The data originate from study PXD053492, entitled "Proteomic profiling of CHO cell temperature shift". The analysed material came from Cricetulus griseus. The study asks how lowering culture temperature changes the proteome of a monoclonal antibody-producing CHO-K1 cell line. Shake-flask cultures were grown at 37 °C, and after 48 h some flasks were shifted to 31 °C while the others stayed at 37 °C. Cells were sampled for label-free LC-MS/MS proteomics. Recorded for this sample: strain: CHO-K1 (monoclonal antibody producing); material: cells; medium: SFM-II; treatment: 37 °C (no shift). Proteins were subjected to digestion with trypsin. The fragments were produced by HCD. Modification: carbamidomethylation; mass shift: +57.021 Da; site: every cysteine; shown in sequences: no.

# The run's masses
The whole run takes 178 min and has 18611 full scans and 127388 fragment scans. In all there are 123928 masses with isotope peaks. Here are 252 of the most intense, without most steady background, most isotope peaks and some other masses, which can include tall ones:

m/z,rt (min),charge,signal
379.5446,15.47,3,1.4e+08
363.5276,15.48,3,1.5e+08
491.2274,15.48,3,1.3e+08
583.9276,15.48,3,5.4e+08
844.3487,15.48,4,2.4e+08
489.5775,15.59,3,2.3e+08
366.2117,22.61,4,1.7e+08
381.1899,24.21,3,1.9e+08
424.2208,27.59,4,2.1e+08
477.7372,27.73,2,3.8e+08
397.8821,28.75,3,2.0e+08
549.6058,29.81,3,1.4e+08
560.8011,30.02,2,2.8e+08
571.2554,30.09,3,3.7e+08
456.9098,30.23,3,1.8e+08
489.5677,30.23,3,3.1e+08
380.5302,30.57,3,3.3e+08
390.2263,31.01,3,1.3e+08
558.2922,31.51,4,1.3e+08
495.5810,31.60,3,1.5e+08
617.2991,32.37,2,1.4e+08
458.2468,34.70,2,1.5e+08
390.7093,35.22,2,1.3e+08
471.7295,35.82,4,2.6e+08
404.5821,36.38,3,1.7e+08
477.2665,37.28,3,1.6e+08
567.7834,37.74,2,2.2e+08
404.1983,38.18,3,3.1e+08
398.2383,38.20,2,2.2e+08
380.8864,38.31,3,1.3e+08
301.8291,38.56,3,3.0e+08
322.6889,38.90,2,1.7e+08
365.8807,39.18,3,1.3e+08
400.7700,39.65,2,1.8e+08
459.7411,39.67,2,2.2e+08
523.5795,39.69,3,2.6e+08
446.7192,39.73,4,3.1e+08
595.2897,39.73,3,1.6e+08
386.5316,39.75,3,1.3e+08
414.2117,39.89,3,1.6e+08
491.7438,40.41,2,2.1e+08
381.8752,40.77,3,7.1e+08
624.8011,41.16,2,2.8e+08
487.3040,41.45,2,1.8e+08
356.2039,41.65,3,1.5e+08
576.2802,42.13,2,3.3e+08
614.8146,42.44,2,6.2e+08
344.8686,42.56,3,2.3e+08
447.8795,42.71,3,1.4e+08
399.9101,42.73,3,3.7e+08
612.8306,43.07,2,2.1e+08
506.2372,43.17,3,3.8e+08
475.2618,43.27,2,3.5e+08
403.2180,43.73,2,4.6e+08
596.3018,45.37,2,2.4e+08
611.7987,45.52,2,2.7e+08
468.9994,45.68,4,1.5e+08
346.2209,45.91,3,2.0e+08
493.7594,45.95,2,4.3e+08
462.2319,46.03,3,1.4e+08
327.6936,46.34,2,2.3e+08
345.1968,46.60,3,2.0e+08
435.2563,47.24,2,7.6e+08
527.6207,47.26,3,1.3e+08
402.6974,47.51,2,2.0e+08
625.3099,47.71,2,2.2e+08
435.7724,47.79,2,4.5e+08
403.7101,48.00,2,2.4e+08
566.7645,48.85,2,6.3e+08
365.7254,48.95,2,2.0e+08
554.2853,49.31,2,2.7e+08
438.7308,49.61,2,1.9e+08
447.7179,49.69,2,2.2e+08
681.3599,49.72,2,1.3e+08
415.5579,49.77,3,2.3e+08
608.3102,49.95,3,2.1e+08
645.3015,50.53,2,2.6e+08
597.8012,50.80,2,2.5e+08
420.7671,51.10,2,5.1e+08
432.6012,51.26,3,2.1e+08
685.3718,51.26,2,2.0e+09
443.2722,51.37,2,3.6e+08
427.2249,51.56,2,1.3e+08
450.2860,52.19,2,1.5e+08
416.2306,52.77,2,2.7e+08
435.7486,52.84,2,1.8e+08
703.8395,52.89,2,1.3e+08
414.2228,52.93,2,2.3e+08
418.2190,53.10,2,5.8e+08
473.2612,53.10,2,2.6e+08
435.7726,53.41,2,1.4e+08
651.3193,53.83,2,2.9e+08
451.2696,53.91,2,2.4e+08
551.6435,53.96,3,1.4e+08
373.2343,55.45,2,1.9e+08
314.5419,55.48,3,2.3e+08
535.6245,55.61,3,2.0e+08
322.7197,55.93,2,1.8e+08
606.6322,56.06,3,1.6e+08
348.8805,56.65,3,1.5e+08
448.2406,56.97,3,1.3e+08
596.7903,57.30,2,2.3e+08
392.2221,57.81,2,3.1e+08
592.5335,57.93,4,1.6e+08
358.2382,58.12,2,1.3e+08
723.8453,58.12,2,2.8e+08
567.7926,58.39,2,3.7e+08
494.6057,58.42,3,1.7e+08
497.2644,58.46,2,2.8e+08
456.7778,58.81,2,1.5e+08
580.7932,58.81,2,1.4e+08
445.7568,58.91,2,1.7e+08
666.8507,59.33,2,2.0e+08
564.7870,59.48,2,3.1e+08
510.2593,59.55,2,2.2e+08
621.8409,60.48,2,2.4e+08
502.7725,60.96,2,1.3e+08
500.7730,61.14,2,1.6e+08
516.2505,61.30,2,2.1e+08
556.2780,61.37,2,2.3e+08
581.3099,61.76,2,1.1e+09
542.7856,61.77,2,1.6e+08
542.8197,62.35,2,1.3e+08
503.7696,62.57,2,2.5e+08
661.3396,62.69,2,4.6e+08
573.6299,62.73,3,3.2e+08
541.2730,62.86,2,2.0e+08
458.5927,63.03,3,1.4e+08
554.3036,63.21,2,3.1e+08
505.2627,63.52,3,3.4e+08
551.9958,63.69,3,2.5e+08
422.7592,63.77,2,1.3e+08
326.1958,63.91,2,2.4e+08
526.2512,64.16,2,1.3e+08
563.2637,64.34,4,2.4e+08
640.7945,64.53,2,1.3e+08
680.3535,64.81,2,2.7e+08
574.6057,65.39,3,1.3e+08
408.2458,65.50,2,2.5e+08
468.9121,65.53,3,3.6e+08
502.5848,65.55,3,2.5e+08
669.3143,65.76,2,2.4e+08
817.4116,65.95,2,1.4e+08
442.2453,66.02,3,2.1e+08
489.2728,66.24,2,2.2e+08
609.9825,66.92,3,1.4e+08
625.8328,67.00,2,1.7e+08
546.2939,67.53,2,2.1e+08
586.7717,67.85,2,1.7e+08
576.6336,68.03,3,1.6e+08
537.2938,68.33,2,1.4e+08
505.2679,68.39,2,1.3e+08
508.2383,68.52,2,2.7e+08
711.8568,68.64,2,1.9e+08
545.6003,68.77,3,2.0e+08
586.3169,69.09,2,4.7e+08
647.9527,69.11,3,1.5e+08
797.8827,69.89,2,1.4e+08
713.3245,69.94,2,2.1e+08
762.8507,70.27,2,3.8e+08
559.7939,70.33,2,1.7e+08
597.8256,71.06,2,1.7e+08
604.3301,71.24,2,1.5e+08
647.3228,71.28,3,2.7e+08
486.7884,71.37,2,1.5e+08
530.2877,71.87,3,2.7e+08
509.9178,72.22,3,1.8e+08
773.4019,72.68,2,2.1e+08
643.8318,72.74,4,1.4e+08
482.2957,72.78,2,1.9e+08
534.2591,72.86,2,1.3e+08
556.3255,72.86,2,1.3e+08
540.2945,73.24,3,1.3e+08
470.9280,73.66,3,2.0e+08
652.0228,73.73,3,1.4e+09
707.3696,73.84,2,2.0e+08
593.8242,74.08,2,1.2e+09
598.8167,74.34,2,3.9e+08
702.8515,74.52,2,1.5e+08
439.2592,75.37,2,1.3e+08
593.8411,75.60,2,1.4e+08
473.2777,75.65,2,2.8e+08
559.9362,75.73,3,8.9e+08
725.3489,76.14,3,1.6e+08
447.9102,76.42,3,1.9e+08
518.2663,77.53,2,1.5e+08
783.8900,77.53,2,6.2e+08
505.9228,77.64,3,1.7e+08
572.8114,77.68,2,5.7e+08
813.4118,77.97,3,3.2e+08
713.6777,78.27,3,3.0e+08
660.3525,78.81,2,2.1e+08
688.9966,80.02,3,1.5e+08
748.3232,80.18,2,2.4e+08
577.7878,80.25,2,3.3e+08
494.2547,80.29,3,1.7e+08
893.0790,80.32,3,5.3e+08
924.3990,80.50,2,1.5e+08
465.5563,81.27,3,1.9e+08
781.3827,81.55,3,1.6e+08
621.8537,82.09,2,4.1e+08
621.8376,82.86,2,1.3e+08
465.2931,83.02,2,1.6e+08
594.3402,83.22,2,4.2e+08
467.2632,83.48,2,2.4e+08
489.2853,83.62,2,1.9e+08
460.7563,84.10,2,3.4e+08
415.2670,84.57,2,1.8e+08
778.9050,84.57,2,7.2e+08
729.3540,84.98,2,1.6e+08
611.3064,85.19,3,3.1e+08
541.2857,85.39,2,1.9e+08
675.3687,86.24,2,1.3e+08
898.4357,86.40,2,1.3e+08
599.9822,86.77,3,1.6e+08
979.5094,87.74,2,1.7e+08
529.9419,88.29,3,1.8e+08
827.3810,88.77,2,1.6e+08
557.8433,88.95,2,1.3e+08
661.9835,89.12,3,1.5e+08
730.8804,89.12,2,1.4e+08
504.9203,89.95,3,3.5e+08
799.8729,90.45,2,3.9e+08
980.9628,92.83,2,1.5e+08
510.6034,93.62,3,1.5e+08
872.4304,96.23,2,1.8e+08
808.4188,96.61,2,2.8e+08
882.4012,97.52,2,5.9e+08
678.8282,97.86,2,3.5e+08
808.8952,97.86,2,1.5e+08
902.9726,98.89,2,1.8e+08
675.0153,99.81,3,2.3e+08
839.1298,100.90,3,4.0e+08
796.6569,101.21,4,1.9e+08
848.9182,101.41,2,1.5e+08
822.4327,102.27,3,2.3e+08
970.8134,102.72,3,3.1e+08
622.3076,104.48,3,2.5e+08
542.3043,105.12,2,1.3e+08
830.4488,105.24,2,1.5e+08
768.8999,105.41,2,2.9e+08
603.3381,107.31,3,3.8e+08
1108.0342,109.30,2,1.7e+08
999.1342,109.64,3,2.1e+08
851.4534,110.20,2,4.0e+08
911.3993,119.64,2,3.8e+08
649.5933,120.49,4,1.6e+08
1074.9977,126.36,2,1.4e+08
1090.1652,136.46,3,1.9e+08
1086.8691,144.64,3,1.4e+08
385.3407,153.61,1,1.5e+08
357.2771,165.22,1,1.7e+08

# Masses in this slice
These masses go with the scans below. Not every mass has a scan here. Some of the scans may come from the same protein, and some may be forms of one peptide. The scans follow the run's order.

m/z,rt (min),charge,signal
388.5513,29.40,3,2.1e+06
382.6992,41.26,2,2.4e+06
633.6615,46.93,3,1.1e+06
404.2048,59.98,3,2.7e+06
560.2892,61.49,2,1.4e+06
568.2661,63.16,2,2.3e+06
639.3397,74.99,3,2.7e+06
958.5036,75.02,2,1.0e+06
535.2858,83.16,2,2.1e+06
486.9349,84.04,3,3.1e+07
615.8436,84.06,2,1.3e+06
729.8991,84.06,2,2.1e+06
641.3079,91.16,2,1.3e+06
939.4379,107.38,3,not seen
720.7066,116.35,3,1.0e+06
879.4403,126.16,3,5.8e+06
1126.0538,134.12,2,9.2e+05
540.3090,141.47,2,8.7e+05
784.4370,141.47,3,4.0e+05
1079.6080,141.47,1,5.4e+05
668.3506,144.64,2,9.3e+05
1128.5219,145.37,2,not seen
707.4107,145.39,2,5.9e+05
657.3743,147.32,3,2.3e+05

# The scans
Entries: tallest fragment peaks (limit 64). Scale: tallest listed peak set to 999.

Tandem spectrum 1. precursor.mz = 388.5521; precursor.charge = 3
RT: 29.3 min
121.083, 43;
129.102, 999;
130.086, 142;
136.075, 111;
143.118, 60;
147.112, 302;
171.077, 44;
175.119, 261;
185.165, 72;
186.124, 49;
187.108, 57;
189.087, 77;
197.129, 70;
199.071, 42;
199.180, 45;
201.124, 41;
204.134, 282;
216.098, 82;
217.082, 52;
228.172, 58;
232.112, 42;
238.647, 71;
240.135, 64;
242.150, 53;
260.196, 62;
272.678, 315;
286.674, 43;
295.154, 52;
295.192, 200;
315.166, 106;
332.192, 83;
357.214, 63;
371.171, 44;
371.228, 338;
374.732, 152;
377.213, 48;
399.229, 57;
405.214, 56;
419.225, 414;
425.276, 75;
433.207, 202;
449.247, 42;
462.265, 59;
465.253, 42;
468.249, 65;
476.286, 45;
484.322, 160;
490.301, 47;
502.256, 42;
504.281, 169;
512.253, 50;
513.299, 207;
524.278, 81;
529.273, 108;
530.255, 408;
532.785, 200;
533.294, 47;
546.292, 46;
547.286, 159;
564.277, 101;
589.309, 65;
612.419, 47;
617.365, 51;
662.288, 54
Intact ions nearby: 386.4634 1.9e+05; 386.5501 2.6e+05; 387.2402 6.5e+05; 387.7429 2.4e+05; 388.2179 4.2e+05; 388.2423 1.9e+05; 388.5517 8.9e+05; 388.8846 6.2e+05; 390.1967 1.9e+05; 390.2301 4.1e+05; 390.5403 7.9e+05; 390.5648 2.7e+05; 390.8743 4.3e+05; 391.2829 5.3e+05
Fragment ions:
147.112 y1
204.134 y2
332.192 y3
419.225 y4
547.286 y5
532.785 y9^2+
228.172 b2
357.214 b3
504.281 b4
617.365 b5
129.102 y1-18
130.086 y1-17
186.124 y2-18
187.108 y2-17
315.166 y3-17
529.273 y5-18
530.255 y5-17
524.278 y9-17^2+
476.286 a4
405.214 int(KEF)
Assignment: VKEFLQSQGK
Reliability: 99%

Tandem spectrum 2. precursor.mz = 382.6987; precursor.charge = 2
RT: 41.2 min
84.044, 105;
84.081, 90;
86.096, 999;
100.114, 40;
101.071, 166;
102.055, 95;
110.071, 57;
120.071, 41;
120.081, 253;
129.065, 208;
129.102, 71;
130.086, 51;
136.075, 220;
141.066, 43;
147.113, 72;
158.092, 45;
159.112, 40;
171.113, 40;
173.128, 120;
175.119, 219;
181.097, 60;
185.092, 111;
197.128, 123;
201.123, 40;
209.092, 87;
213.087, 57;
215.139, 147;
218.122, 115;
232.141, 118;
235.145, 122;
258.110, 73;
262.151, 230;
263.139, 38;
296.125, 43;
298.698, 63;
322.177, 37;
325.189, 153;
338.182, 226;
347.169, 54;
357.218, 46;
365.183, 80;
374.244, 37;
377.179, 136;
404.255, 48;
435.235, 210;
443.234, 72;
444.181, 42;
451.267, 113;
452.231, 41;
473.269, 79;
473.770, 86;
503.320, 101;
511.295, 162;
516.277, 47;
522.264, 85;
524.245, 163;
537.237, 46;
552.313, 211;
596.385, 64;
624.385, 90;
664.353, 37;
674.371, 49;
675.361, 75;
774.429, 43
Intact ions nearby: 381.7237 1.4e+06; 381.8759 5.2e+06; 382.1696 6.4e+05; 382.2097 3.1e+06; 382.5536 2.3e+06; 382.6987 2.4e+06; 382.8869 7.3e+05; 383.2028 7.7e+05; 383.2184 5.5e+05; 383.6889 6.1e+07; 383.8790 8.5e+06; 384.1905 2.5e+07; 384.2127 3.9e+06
Fragment ions: none
Assignment: none found

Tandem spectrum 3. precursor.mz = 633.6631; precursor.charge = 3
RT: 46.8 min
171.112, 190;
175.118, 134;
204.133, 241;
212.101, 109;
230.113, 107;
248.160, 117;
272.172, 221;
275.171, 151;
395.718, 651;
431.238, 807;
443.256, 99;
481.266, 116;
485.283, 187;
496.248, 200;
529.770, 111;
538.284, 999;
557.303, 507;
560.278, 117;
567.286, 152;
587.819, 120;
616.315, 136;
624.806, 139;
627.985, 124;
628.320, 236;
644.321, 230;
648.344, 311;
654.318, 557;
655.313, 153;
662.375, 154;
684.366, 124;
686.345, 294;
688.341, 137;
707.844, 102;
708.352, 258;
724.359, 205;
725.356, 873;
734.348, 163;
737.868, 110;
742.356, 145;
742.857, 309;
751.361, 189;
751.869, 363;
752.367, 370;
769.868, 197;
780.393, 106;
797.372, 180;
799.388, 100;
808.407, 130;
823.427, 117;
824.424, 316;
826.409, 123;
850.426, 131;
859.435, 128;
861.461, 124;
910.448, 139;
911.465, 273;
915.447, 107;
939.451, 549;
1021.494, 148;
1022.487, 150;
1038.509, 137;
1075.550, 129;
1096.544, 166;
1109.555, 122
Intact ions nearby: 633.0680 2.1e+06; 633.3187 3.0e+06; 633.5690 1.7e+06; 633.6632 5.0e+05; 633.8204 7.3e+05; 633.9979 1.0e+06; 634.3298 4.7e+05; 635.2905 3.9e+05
Fragment ions:
175.118 y1
496.248 y4
567.286 y5
654.318 y6
725.356 y7
824.424 y8
939.451 y9
1038.509 y10
1109.555 y11
662.375 b6
395.718 b7^2+
861.461 b8
431.238 b8^2+
1075.550 b10
538.284 b10^2+
587.819 b11^2+
1021.494 y10-17
529.770 b10-17^2+
780.393 b16-18^2+
627.985 parent-17^3+
171.112 int(AV)
212.101 int(ASA-18)
230.113 int(ASA)
628.320 parent-17^3+ 13C
Assignment: RPLHSAQAVDVASASSFR
Reliability: 99%
Another precursor seems to contribute: TEGHEEKPLPPAQSLTQEGGPAAGK/4 at m/z 633.07, with y2 204.133, y3 275.171, y7 557.303, y8 686.345, y10 915.447

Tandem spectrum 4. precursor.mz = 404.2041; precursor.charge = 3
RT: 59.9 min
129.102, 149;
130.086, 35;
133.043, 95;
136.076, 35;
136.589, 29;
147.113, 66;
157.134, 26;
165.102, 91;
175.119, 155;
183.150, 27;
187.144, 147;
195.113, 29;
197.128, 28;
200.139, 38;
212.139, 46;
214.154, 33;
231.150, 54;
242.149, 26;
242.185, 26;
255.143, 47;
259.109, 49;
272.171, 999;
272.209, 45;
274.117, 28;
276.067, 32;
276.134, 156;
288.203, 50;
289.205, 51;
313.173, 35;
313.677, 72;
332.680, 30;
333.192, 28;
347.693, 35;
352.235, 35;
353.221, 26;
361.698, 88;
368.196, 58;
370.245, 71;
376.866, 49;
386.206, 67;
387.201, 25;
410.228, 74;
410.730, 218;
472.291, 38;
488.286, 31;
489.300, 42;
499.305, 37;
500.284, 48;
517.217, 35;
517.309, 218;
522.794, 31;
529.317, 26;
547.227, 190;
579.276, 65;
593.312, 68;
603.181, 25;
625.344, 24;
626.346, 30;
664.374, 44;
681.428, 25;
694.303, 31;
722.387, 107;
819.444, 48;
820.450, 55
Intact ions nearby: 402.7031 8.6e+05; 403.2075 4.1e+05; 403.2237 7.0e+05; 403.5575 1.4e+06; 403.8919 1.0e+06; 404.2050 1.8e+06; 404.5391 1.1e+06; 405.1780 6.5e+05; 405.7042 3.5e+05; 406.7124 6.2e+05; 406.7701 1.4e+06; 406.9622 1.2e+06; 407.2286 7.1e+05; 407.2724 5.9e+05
Fragment ions:
175.119 y1
272.171 y2
136.589 y2^2+
387.201 y3
547.227 y4
274.117 y4^2+
694.303 y5
242.185 b2
370.245 b3
517.309 b4
664.374 b5
255.143 y2-17
352.235 b3-18
353.221 b3-17
499.305 b4-18
500.284 b4-17
214.154 int(LQ-28)
242.149 int(LQ)
276.134 int(QF)
133.043 Imm-C(cam)
Assignment: KLQFFCDPR
Reliability: 99%

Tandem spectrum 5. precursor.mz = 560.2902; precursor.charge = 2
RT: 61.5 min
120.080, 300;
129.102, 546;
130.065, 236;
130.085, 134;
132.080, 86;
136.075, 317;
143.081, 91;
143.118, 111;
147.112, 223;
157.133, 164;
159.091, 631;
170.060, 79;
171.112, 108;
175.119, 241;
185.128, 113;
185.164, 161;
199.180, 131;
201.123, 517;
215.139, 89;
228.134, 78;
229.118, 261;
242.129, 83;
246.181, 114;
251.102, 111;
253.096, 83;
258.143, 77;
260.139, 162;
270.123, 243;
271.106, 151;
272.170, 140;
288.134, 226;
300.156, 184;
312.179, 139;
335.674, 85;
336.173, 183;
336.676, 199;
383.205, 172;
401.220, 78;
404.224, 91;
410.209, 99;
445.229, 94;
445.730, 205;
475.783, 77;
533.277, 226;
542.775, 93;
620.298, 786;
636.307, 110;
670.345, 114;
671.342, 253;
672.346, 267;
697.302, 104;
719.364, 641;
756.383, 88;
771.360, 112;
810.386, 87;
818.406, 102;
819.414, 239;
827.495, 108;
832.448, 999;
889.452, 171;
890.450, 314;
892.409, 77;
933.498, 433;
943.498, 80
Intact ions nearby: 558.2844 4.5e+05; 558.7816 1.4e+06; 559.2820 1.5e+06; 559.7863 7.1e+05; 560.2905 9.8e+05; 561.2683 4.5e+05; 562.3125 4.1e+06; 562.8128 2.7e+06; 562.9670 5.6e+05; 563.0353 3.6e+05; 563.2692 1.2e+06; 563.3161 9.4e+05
Fragment ions:
175.119 y1
404.224 y3
620.298 y5
719.364 y6
832.448 y7
933.498 y8
288.134 b2
401.220 b3
270.123 b2-18
383.205 b3-18
260.139 a2
159.091 Imm-W
Assignment: WTLVSEQTR
Reliability: 99%

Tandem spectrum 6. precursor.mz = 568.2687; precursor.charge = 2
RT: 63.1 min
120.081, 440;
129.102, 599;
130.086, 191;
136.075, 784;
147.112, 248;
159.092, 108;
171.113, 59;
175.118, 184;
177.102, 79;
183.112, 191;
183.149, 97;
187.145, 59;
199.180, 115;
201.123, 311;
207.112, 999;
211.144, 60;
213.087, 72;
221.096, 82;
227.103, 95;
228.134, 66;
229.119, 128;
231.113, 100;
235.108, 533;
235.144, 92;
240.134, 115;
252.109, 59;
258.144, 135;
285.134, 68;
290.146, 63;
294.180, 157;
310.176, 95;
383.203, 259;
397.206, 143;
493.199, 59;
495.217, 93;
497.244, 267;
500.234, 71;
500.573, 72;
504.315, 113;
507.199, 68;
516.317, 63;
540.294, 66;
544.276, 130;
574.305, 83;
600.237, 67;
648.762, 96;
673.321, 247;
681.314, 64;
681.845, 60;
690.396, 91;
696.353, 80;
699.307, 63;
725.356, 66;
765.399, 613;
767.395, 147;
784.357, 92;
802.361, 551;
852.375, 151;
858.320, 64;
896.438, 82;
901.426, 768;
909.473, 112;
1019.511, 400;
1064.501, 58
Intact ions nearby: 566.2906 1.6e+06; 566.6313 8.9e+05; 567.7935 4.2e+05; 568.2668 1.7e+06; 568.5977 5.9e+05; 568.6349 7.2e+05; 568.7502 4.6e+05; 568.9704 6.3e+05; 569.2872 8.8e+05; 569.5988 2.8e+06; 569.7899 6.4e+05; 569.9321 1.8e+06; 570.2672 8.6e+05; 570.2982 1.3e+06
Fragment ions:
147.112 y1
310.176 y2
397.206 y3
544.276 y4
673.321 y5
802.361 y6
901.426 y7
1064.501 y8
235.108 b2
129.102 y1-18
130.086 y1-17
784.357 y6-18
207.112 a2
201.123 int(VE-28)
229.119 int(VE)
120.081 Imm-F
136.075 Imm-Y
Assignment: AYVEEFSYK
Reliability: 99%

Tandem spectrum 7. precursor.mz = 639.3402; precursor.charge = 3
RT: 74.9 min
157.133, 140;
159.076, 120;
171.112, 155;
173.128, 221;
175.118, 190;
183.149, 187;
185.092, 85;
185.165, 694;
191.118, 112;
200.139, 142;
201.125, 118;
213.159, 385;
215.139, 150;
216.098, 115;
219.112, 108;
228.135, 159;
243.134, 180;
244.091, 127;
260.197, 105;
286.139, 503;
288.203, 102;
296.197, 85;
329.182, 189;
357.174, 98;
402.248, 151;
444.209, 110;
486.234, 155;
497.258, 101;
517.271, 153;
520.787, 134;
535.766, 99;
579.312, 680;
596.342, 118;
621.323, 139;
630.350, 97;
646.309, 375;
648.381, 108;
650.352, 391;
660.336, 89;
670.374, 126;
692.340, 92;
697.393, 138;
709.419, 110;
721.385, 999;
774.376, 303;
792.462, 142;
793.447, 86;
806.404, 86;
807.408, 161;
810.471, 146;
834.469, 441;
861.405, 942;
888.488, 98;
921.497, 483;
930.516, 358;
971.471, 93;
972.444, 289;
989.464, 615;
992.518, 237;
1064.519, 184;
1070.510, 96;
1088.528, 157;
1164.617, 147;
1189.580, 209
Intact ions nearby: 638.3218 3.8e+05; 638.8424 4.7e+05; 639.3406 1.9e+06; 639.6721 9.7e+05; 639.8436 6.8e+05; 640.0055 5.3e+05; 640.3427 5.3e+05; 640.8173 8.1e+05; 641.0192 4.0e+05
Fragment ions:
175.118 y1
288.203 y2
402.248 y3
517.271 y4
646.309 y5
774.376 y6
861.405 y7
989.464 y8
1088.528 y9
1189.580 y10
213.159 b2
972.444 y8-17
486.234 y8-18^2+
1070.510 y9-18
535.766 y9-18^2+
296.197 b3-18
596.342 b7-18
709.419 b8-18
810.471 b9-18
185.165 a2
329.182 int(TVQ)
Assignment: VLTGTAALTVQSQEDNLR
Reliability: 99%

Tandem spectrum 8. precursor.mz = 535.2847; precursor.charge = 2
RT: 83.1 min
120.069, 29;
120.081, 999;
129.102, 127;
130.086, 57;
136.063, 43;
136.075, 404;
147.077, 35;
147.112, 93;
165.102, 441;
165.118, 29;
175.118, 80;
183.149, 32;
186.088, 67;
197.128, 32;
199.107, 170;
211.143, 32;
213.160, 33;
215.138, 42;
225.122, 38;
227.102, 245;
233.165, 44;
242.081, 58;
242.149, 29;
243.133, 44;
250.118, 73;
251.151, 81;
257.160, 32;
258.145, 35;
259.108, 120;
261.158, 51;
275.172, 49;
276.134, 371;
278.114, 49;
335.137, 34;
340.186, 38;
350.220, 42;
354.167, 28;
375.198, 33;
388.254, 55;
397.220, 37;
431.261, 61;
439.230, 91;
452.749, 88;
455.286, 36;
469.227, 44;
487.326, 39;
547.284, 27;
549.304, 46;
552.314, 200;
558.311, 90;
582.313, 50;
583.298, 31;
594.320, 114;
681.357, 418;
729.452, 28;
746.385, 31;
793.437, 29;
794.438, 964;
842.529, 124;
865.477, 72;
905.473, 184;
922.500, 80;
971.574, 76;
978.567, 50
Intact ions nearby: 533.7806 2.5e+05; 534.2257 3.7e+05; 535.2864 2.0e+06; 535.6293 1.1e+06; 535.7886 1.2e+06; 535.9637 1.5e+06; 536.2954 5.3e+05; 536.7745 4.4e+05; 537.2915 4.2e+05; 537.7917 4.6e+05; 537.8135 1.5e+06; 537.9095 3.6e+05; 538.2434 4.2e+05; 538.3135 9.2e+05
Fragment ions:
175.118 y1
439.230 y3
552.314 y4
681.357 y5
794.438 y6
922.500 y7
276.134 b2
905.473 y7-17
452.749 y7-18^2+
259.108 b2-17
197.128 int(LT-18)
215.138 int(LT)
225.122 int(LE-18)
242.149 int(QL)
243.133 int(LE)
120.081 Imm-F
136.075 Imm-Y
Assignment: FQLELTYR
Reliability: 99%
Another precursor seems to contribute: GGYVLHIGTIYGNLK/3 at m/z 535.63, with y1 147.112, b3 278.114, y4 431.261, y5 594.320, y8 865.477, y9 978.567

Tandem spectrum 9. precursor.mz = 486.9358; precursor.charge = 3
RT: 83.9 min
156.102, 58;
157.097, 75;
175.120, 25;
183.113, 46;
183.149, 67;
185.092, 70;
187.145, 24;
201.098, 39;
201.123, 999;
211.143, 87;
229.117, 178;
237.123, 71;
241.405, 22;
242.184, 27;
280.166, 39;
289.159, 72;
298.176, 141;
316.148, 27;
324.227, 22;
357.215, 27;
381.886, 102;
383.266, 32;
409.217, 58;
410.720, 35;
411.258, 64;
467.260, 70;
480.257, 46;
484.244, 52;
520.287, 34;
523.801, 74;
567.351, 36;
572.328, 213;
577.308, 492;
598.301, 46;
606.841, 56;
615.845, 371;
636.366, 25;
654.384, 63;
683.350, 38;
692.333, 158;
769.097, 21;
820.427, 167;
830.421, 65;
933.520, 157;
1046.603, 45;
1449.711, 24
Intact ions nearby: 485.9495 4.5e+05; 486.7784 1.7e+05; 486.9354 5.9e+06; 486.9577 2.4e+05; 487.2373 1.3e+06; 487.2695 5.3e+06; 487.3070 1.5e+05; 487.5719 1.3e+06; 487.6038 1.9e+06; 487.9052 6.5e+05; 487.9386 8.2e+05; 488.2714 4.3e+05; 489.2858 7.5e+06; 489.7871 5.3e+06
Fragment ions:
175.120 y1
409.217 y3
480.257 y4
577.308 y5
289.159 y5^2+
692.333 y6
820.427 y7
410.720 y7^2+
933.520 y8
467.260 y8^2+
1046.603 y9
523.801 y9^2+
572.328 y10^2+
381.886 y10^3+
615.845 y11^2+
229.117 b2
316.148 b3
606.841 y11-18^2+
201.123 a2
157.097 int(SP-28)
183.149 int(PL-28)
185.092 int(SP)
211.143 int(PL)
242.184 int(LK)
280.166 int(ISP-18)
298.176 int(ISP)
324.227 int(PLL)
357.215 int(LKD)
411.258 int(ISPL)
567.351 int(PLLKD)
Assignment: DISPLLKDPASFR
Reliability: 99%

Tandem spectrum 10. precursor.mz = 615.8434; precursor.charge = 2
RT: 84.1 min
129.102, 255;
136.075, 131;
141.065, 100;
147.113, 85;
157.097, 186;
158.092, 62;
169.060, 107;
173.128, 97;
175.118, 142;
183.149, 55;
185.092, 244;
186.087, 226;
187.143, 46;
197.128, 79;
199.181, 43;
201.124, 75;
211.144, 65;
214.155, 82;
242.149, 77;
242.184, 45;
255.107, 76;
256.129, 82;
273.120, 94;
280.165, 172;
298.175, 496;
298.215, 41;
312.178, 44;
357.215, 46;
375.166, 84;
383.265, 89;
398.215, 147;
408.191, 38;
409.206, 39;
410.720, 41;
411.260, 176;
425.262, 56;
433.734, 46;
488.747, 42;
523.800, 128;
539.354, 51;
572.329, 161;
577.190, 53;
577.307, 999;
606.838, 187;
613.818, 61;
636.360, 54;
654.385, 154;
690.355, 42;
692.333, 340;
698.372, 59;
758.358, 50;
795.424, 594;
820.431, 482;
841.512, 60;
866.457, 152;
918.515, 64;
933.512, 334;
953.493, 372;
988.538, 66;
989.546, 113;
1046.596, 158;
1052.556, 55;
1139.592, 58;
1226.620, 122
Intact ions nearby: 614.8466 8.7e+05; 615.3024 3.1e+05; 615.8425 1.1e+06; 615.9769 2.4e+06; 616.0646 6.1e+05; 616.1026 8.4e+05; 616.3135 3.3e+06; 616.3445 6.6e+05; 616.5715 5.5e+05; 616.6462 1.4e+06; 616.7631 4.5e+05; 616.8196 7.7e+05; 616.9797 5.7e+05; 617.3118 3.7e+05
Compared with scan 9, this peptide measures about 228.11 Da lighter. The two peak together, so the shorter may have broken off the longer in the ion source. Shared peaks include that scan's y5, y6, y7, y7^2+, y8, y9, y9^2+ and y10^2+.
Fragment ions:
175.118 y1
577.307 y5
692.333 y6
820.431 y7
410.720 y7^2+
933.512 y8
1046.596 y9
523.800 y9^2+
572.329 y10^2+
185.092 b2
298.175 b3
411.260 b4
539.354 b5
654.385 b6
158.092 y1-17
280.165 b3-18
157.097 a2
383.265 a4
606.838 parent-18^2+
183.149 int(PL-28)
211.144 int(PL)
242.184 int(LK)
256.129 int(PAS)
357.215 int(LKD)
Assignment: SPLLKDPASFR
Reliability: 99%

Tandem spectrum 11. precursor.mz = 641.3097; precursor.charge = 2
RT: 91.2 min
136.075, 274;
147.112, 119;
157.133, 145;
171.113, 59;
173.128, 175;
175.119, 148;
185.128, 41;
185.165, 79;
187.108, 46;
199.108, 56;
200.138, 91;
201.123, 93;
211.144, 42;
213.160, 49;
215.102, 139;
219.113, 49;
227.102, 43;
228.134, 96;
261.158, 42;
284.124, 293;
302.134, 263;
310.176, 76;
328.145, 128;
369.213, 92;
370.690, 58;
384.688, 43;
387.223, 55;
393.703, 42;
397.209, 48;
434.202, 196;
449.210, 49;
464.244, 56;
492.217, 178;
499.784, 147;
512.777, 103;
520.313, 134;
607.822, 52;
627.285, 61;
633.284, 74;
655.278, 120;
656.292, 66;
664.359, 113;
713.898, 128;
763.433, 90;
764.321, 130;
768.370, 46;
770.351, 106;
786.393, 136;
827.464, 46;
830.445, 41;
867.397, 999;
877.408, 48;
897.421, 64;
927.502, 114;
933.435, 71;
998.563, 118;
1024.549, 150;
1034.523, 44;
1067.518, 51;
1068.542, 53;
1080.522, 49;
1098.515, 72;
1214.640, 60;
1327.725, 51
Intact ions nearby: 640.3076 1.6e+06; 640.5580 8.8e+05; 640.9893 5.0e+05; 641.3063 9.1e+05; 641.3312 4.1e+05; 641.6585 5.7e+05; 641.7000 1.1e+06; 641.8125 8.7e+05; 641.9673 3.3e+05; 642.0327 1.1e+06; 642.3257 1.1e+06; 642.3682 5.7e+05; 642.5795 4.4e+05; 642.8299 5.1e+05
Fragment ions:
175.119 y1
770.351 y6
867.397 y7
434.202 y7^2+
1067.518 y9
215.102 b2
302.134 b3
284.124 b3-18
397.209 b4-18
187.108 a2
Assignment: VDSIPGFEFDR
Reliability: 99%

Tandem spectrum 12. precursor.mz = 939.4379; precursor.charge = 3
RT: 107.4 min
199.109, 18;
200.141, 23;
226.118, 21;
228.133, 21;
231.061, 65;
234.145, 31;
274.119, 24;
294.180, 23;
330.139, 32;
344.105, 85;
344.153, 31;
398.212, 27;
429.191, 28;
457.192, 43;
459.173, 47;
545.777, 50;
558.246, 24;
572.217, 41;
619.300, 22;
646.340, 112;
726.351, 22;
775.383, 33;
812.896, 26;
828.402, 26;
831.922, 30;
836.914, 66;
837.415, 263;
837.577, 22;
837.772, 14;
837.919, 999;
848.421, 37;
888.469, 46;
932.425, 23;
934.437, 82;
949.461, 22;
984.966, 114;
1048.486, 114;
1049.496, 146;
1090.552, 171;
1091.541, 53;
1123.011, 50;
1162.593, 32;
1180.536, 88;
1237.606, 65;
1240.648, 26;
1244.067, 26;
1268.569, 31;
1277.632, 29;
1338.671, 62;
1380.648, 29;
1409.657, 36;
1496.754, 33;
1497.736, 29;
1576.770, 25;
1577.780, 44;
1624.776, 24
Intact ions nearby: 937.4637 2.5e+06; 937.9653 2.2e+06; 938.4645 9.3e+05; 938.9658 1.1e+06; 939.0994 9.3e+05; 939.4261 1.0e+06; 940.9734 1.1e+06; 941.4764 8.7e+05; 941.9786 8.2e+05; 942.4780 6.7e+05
Fragment ions:
234.145 y2
646.340 y6
775.383 y7
888.469 y8
1048.486 y9
330.139 b3
558.246 b5
1049.496 y9 13C
Assignment: NSQLDLMSKEDFMNICIEPDTVSK picked at isotope +2
Reliability: 85%
Other candidates: other (15%)

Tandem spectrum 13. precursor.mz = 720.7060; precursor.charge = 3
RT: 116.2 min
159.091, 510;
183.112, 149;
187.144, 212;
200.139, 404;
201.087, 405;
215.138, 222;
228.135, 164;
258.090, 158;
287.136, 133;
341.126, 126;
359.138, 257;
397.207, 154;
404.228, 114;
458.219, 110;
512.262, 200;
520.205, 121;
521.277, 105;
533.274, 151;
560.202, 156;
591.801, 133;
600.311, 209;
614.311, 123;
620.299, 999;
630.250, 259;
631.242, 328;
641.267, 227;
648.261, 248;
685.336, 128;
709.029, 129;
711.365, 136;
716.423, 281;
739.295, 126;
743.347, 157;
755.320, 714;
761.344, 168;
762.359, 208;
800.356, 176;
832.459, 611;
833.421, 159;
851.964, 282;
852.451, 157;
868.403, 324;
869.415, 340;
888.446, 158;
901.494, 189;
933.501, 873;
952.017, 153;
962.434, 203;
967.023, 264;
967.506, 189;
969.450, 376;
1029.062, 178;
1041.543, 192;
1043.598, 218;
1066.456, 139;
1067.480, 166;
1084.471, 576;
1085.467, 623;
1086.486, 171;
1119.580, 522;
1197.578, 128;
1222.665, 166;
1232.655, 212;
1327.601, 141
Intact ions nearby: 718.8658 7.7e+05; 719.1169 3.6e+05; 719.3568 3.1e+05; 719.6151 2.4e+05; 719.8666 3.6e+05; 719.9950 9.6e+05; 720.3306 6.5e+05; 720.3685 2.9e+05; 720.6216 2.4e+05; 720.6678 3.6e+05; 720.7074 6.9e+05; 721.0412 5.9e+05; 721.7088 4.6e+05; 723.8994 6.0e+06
Compared with scan 5, this peptide measures about 1040.53 Da heavier. The peaks in common include that scan's y3, y5, y7 and y8.
Fragment ions:
404.228 y3
533.274 y4
620.299 y5
832.459 y7
933.501 y8
1119.580 y9
1232.655 y10
851.964 y14^2+
901.494 y15^2+
952.017 y16^2+
258.090 b2
359.138 b3
685.336 b6
800.356 b7
1041.543 b9
521.277 b9^2+
614.311 b10^2+
341.126 b3-18
512.262 b9-18^2+
159.091 Imm-W
Assignment: CPTVNLDKLWTLVSEQTR
Reliability: 99%

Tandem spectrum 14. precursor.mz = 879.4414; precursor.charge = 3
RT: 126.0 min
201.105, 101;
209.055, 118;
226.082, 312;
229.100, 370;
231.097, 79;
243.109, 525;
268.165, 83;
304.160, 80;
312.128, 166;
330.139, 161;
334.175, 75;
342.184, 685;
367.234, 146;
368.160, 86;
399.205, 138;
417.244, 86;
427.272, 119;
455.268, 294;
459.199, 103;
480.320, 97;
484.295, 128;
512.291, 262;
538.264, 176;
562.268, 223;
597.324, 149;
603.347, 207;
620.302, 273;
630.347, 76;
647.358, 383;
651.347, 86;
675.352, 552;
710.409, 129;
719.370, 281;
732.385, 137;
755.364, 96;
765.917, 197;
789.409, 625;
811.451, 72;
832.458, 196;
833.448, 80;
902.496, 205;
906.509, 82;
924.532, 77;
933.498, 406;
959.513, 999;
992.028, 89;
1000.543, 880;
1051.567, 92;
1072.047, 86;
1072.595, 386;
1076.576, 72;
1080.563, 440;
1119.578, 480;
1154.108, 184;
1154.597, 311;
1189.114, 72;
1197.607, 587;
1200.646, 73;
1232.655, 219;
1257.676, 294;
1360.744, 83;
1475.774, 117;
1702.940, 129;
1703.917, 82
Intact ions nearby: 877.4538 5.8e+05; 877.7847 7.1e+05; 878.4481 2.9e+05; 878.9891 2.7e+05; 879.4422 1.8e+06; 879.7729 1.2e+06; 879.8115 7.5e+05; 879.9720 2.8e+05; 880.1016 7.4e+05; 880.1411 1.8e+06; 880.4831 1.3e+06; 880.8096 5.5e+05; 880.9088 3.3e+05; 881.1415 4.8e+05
Relative to scan 13, this peptide measures about 476.21 Da heavier. Shared peaks include scan 13's y5, y7, y8, y9 and y10.
Fragment ions:
620.302 y5
719.370 y6
832.458 y7
933.498 y8
1119.578 y9
1232.655 y10
1360.744 y11
1475.774 y12
1702.940 y14
1000.543 y17^2+
1080.563 y18^2+
1154.108 y19^2+
1197.607 y20^2+
243.109 b2
330.139 b3
992.028 y17-17^2+
1072.047 y18-17^2+
1189.114 y20-17^2+
226.082 b2-17
312.128 b3-18
459.199 b4-18
Assignment: NQSFCPTVNLDKLWTLVSEQTR
Reliability: 99%
Another precursor seems to contribute: TEPGLVLTLGQGDVGQLGLGESVLER/3 at m/z 879.81, with b2 231.097, y2 304.160, y3 417.244, b6 597.324, y5 603.347, b7 710.409, y6 732.385, y7 789.409, b8 811.451, y8 902.496, b9 924.532, y9 959.513, y10 1072.595, y12 1257.676

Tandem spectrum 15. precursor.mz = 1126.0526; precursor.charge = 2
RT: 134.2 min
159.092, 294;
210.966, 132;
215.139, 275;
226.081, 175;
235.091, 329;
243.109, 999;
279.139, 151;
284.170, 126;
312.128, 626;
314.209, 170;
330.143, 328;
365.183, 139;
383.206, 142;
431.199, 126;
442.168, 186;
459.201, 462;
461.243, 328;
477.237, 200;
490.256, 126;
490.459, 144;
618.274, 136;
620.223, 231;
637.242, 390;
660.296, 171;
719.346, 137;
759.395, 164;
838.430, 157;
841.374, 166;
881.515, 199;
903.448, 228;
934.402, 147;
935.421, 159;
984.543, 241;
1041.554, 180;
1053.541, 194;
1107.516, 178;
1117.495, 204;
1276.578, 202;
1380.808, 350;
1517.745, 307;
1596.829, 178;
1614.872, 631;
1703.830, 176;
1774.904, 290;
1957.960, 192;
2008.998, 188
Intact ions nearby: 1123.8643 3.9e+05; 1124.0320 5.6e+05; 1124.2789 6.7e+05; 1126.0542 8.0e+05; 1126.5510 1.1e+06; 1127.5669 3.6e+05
Compared with scan 14, this peptide measures about 385.21 Da lighter. Shared peaks include that scan's b2 and b3. Moved by the same mass: scan 14's y5 to 235.091 (y2 here).
Fragment ions:
235.091 y2
1614.872 y14
1774.904 y15
2008.998 y17
243.109 b2
330.143 b3
637.242 b5
934.402 b8
1276.578 b11
1517.745 b13
1703.830 b14
226.081 b2-17
312.128 b3-18
459.201 b4-18
620.223 b5-17
215.139 int(TL)
314.209 int(TLV)
159.092 Imm-W
Assignment: NQSFCPTVNLDKLWTLVSE
Reliability: 99%

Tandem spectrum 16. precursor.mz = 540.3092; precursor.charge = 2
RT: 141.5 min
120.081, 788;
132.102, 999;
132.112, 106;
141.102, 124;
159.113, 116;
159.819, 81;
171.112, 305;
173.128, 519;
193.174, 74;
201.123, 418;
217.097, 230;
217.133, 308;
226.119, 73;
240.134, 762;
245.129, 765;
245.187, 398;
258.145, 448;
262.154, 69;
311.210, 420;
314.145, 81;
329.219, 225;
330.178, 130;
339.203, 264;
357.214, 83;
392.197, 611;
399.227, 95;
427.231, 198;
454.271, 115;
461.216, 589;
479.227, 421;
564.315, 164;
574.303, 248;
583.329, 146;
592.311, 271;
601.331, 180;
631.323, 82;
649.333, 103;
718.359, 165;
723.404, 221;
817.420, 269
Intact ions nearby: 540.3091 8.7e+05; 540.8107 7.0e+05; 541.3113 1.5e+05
Fragment ions:
132.102 y1
245.187 y2
723.404 y6
171.112 b2
258.145 b3
357.214 b4
454.271 b5
601.331 b6
240.134 b3-18
339.203 b4-18
583.329 b6-18
817.420 b8-18
329.219 a4
173.128 int(SL-28)
201.123 int(SL)
217.133 int(PF-28)
245.129 int(PF)
392.197 int(PFF)
479.227 int(PFFS)
592.311 int(PFFSL)
120.081 Imm-F
Assignment: LGSVPFFSLL
Reliability: 99%

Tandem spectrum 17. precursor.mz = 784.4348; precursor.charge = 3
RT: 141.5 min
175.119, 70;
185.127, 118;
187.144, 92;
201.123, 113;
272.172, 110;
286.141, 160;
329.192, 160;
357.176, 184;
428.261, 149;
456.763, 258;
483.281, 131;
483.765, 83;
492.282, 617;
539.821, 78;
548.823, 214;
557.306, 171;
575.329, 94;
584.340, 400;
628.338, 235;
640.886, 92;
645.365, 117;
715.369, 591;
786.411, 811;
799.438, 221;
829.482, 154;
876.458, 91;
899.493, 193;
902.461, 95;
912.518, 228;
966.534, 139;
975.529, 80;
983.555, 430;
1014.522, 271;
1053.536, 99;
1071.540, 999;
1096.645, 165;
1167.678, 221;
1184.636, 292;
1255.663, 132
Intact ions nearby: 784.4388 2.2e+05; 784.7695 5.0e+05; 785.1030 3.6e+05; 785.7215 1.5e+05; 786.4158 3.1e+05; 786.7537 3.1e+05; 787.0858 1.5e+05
Fragment ions:
175.119 y1
272.172 y2
329.192 y3
428.261 y4
557.306 y5
628.338 y6
715.369 y7
786.411 y8
899.493 y9
1014.522 y10
1071.540 y11
1184.636 y12
1255.663 y13
799.438 b7
912.518 b8
983.555 b9
1096.645 b10
1167.678 b11
1053.536 y11-18
966.534 b9-17
185.127 int(IA)
286.141 int(IGD)
357.176 int(AIGD)
645.365 int(PSYLIA)
Assignment: QPIPSYLIALAIGDLASAEVGPR
Reliability: 98%

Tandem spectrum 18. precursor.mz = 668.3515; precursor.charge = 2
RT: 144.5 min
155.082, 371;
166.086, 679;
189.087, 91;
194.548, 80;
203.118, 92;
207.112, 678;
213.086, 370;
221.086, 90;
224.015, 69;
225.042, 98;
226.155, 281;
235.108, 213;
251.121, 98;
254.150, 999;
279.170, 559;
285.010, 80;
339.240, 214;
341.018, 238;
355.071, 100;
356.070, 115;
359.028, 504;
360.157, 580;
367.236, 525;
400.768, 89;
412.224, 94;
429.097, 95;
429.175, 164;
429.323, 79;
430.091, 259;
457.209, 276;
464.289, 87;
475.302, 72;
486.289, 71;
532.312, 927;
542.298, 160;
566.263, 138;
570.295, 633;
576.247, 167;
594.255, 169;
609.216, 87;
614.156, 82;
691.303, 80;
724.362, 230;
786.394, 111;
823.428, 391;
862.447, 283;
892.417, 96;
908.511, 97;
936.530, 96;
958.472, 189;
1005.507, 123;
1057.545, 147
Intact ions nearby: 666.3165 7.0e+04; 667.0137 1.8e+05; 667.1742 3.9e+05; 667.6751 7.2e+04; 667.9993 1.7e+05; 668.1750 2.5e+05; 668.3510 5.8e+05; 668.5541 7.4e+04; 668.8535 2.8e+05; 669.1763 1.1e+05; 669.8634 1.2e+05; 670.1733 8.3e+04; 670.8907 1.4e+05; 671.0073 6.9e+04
Fragment ions:
166.086 y1
279.170 y2
532.312 y5
235.108 b2
594.255 b5
691.303 b6
958.472 b9
1057.545 b10
429.175 b4-18
576.247 b5-18
786.394 b7-18
207.112 a2
566.263 a5
254.150 int(PGV)
360.157 int(FPD)
367.236 int(IPGV)
457.209 int(PDFP)
464.289 int(PIPGV)
570.295 int(PDFPI)
Assignment: SFPDFPIPGVLF
Reliability: 99%

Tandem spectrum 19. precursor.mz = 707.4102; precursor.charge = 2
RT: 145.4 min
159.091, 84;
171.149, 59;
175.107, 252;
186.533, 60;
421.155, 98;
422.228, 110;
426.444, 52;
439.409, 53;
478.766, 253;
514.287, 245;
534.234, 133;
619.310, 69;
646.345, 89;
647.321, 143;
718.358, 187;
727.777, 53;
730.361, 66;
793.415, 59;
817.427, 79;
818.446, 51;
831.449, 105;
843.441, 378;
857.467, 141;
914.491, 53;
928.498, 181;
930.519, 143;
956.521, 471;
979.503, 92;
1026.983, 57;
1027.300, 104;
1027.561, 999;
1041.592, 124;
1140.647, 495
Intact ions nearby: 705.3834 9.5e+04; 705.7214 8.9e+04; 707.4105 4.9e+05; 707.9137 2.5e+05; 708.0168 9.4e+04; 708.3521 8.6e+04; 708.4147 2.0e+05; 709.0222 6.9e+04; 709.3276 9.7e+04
Fragment ions:
175.107 y2
730.361 b6
843.441 b7
956.521 b8
1027.561 b9
1140.647 b10
421.155 int(PCY)
534.234 int(IPCY)
647.321 int(PCYLI)
718.358 int(PCYLIA)
Assignment: VPIPCYLIALVVG
Reliability: 98%

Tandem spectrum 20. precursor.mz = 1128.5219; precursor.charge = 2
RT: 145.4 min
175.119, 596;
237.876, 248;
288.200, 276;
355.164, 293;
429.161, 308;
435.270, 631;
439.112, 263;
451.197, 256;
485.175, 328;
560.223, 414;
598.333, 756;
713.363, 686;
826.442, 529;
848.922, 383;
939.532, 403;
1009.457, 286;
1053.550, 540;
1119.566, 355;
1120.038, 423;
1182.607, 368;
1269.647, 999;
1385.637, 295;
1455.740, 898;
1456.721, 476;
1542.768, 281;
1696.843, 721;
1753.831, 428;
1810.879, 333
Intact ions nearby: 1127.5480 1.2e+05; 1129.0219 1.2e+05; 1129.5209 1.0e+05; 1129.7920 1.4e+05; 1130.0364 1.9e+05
Fragment ions:
175.119 y1
288.200 y2
435.270 y3
598.333 y4
713.363 y5
826.442 y6
939.532 y7
1182.607 y9
1269.647 y10
1455.740 y11
1542.768 y12
1696.843 y14
848.922 y14^2+
1753.831 y15
1810.879 y16
560.223 b6
485.175 b5-18
Assignment: [Acetyl]-AACTGGPGSWSENILDYFLR
Reliability: 99%

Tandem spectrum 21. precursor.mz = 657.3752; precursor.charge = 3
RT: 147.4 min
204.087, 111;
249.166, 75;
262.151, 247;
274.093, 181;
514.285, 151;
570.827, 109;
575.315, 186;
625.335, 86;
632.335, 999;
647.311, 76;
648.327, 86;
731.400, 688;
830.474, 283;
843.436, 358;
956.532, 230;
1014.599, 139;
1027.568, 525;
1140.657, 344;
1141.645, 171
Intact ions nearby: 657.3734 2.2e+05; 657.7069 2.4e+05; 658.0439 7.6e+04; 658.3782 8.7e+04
Compared with scan 19, the neutral mass is about 556.30 Da heavier. The peaks in common include scan 19's b7, b8, b9 and b10. Moved by the same mass: that scan's y2 to 731.400 (y7 here).
Fragment ions:
262.151 y2
575.315 y5
632.335 y6
731.400 y7
830.474 y8
1014.599 y10
843.436 b7
956.532 b8
1027.568 b9
1140.657 b10
Assignment: VPIPCYLIALVVGALESR
Reliability: 90%

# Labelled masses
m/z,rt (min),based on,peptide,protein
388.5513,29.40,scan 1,VKEFLQSQGK,Rnpep
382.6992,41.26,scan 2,unlabelled,-
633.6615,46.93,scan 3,RPLHSAQAVDVASASSFR,Rnpep
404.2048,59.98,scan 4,KLQFFCDPR,Agk
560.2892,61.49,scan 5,WTLVSEQTR,Rpl27a
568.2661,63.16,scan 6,AYVEEFSYK,Lta4h
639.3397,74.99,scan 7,VLTGTAALTVQSQEDNLR,Lta4h
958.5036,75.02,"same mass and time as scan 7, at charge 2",VLTGTAALTVQSQEDNLR,Lta4h
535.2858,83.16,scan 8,FQLELTYR,Rnpep
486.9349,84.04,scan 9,DISPLLKDPASFR,APRT
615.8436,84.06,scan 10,SPLLKDPASFR,APRT
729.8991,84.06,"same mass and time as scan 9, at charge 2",DISPLLKDPASFR,APRT
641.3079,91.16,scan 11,VDSIPGFEFDR,Rnpep
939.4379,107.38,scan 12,NSQLDLMSKEDFMNICIEPDTVSK picked at isotope +2,Agk
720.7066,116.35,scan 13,CPTVNLDKLWTLVSEQTR,Rpl27a
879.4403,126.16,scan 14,NQSFCPTVNLDKLWTLVSEQTR,Rpl27a
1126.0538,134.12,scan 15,NQSFCPTVNLDKLWTLVSE,Rpl27a
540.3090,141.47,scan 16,LGSVPFFSLL,APRT
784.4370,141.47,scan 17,QPIPSYLIALAIGDLASAEVGPR,Rnpep
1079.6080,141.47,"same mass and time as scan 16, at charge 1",LGSVPFFSLL,APRT
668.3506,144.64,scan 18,SFPDFPIPGVLF,APRT
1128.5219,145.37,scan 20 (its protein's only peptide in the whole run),[Acetyl]-AACTGGPGSWSENILDYFLR,Fam151b (rests on one peptide)
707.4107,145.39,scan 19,VPIPCYLIALVVG,Lta4h
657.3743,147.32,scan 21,VPIPCYLIALVVGALESR,Lta4h

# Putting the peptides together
- Scans 1, 3, 8, 11 and 17: 5 peptides of Aminopeptidase B (Rnpep, A0A8C2MKF9). These scans cover residues 15-32, 136-143, 224-246, 471-481 and 591-600 of its 650 residues.
- Scans 4 and 12: 2 peptides of Acylglycerol kinase, mitochondrial (Agk, G3HGK7). These scans cover residues 318-341 and 402-410 of its 421 residues.
- Scans 5, 13, 14 and 15: 4 peptides of Large ribosomal subunit protein uL15 (Rpl27a, A0A8C2MJ85). These scans cover residues 68-89 of its 150 residues.
- Scans 6, 7, 19 and 21: 4 peptides of Leukotriene A(4) hydrolase (Lta4h, A0A3L7IHY9). These scans cover residues 34-51, 196-213 and 410-418 of its 611 residues.
- Scans 9, 10, 16 and 18: 4 peptides of Adenine phosphoribosyltransferase (APRT, P47952). These scans cover residues 15-26, 28-40 and 168-177 of its 180 residues.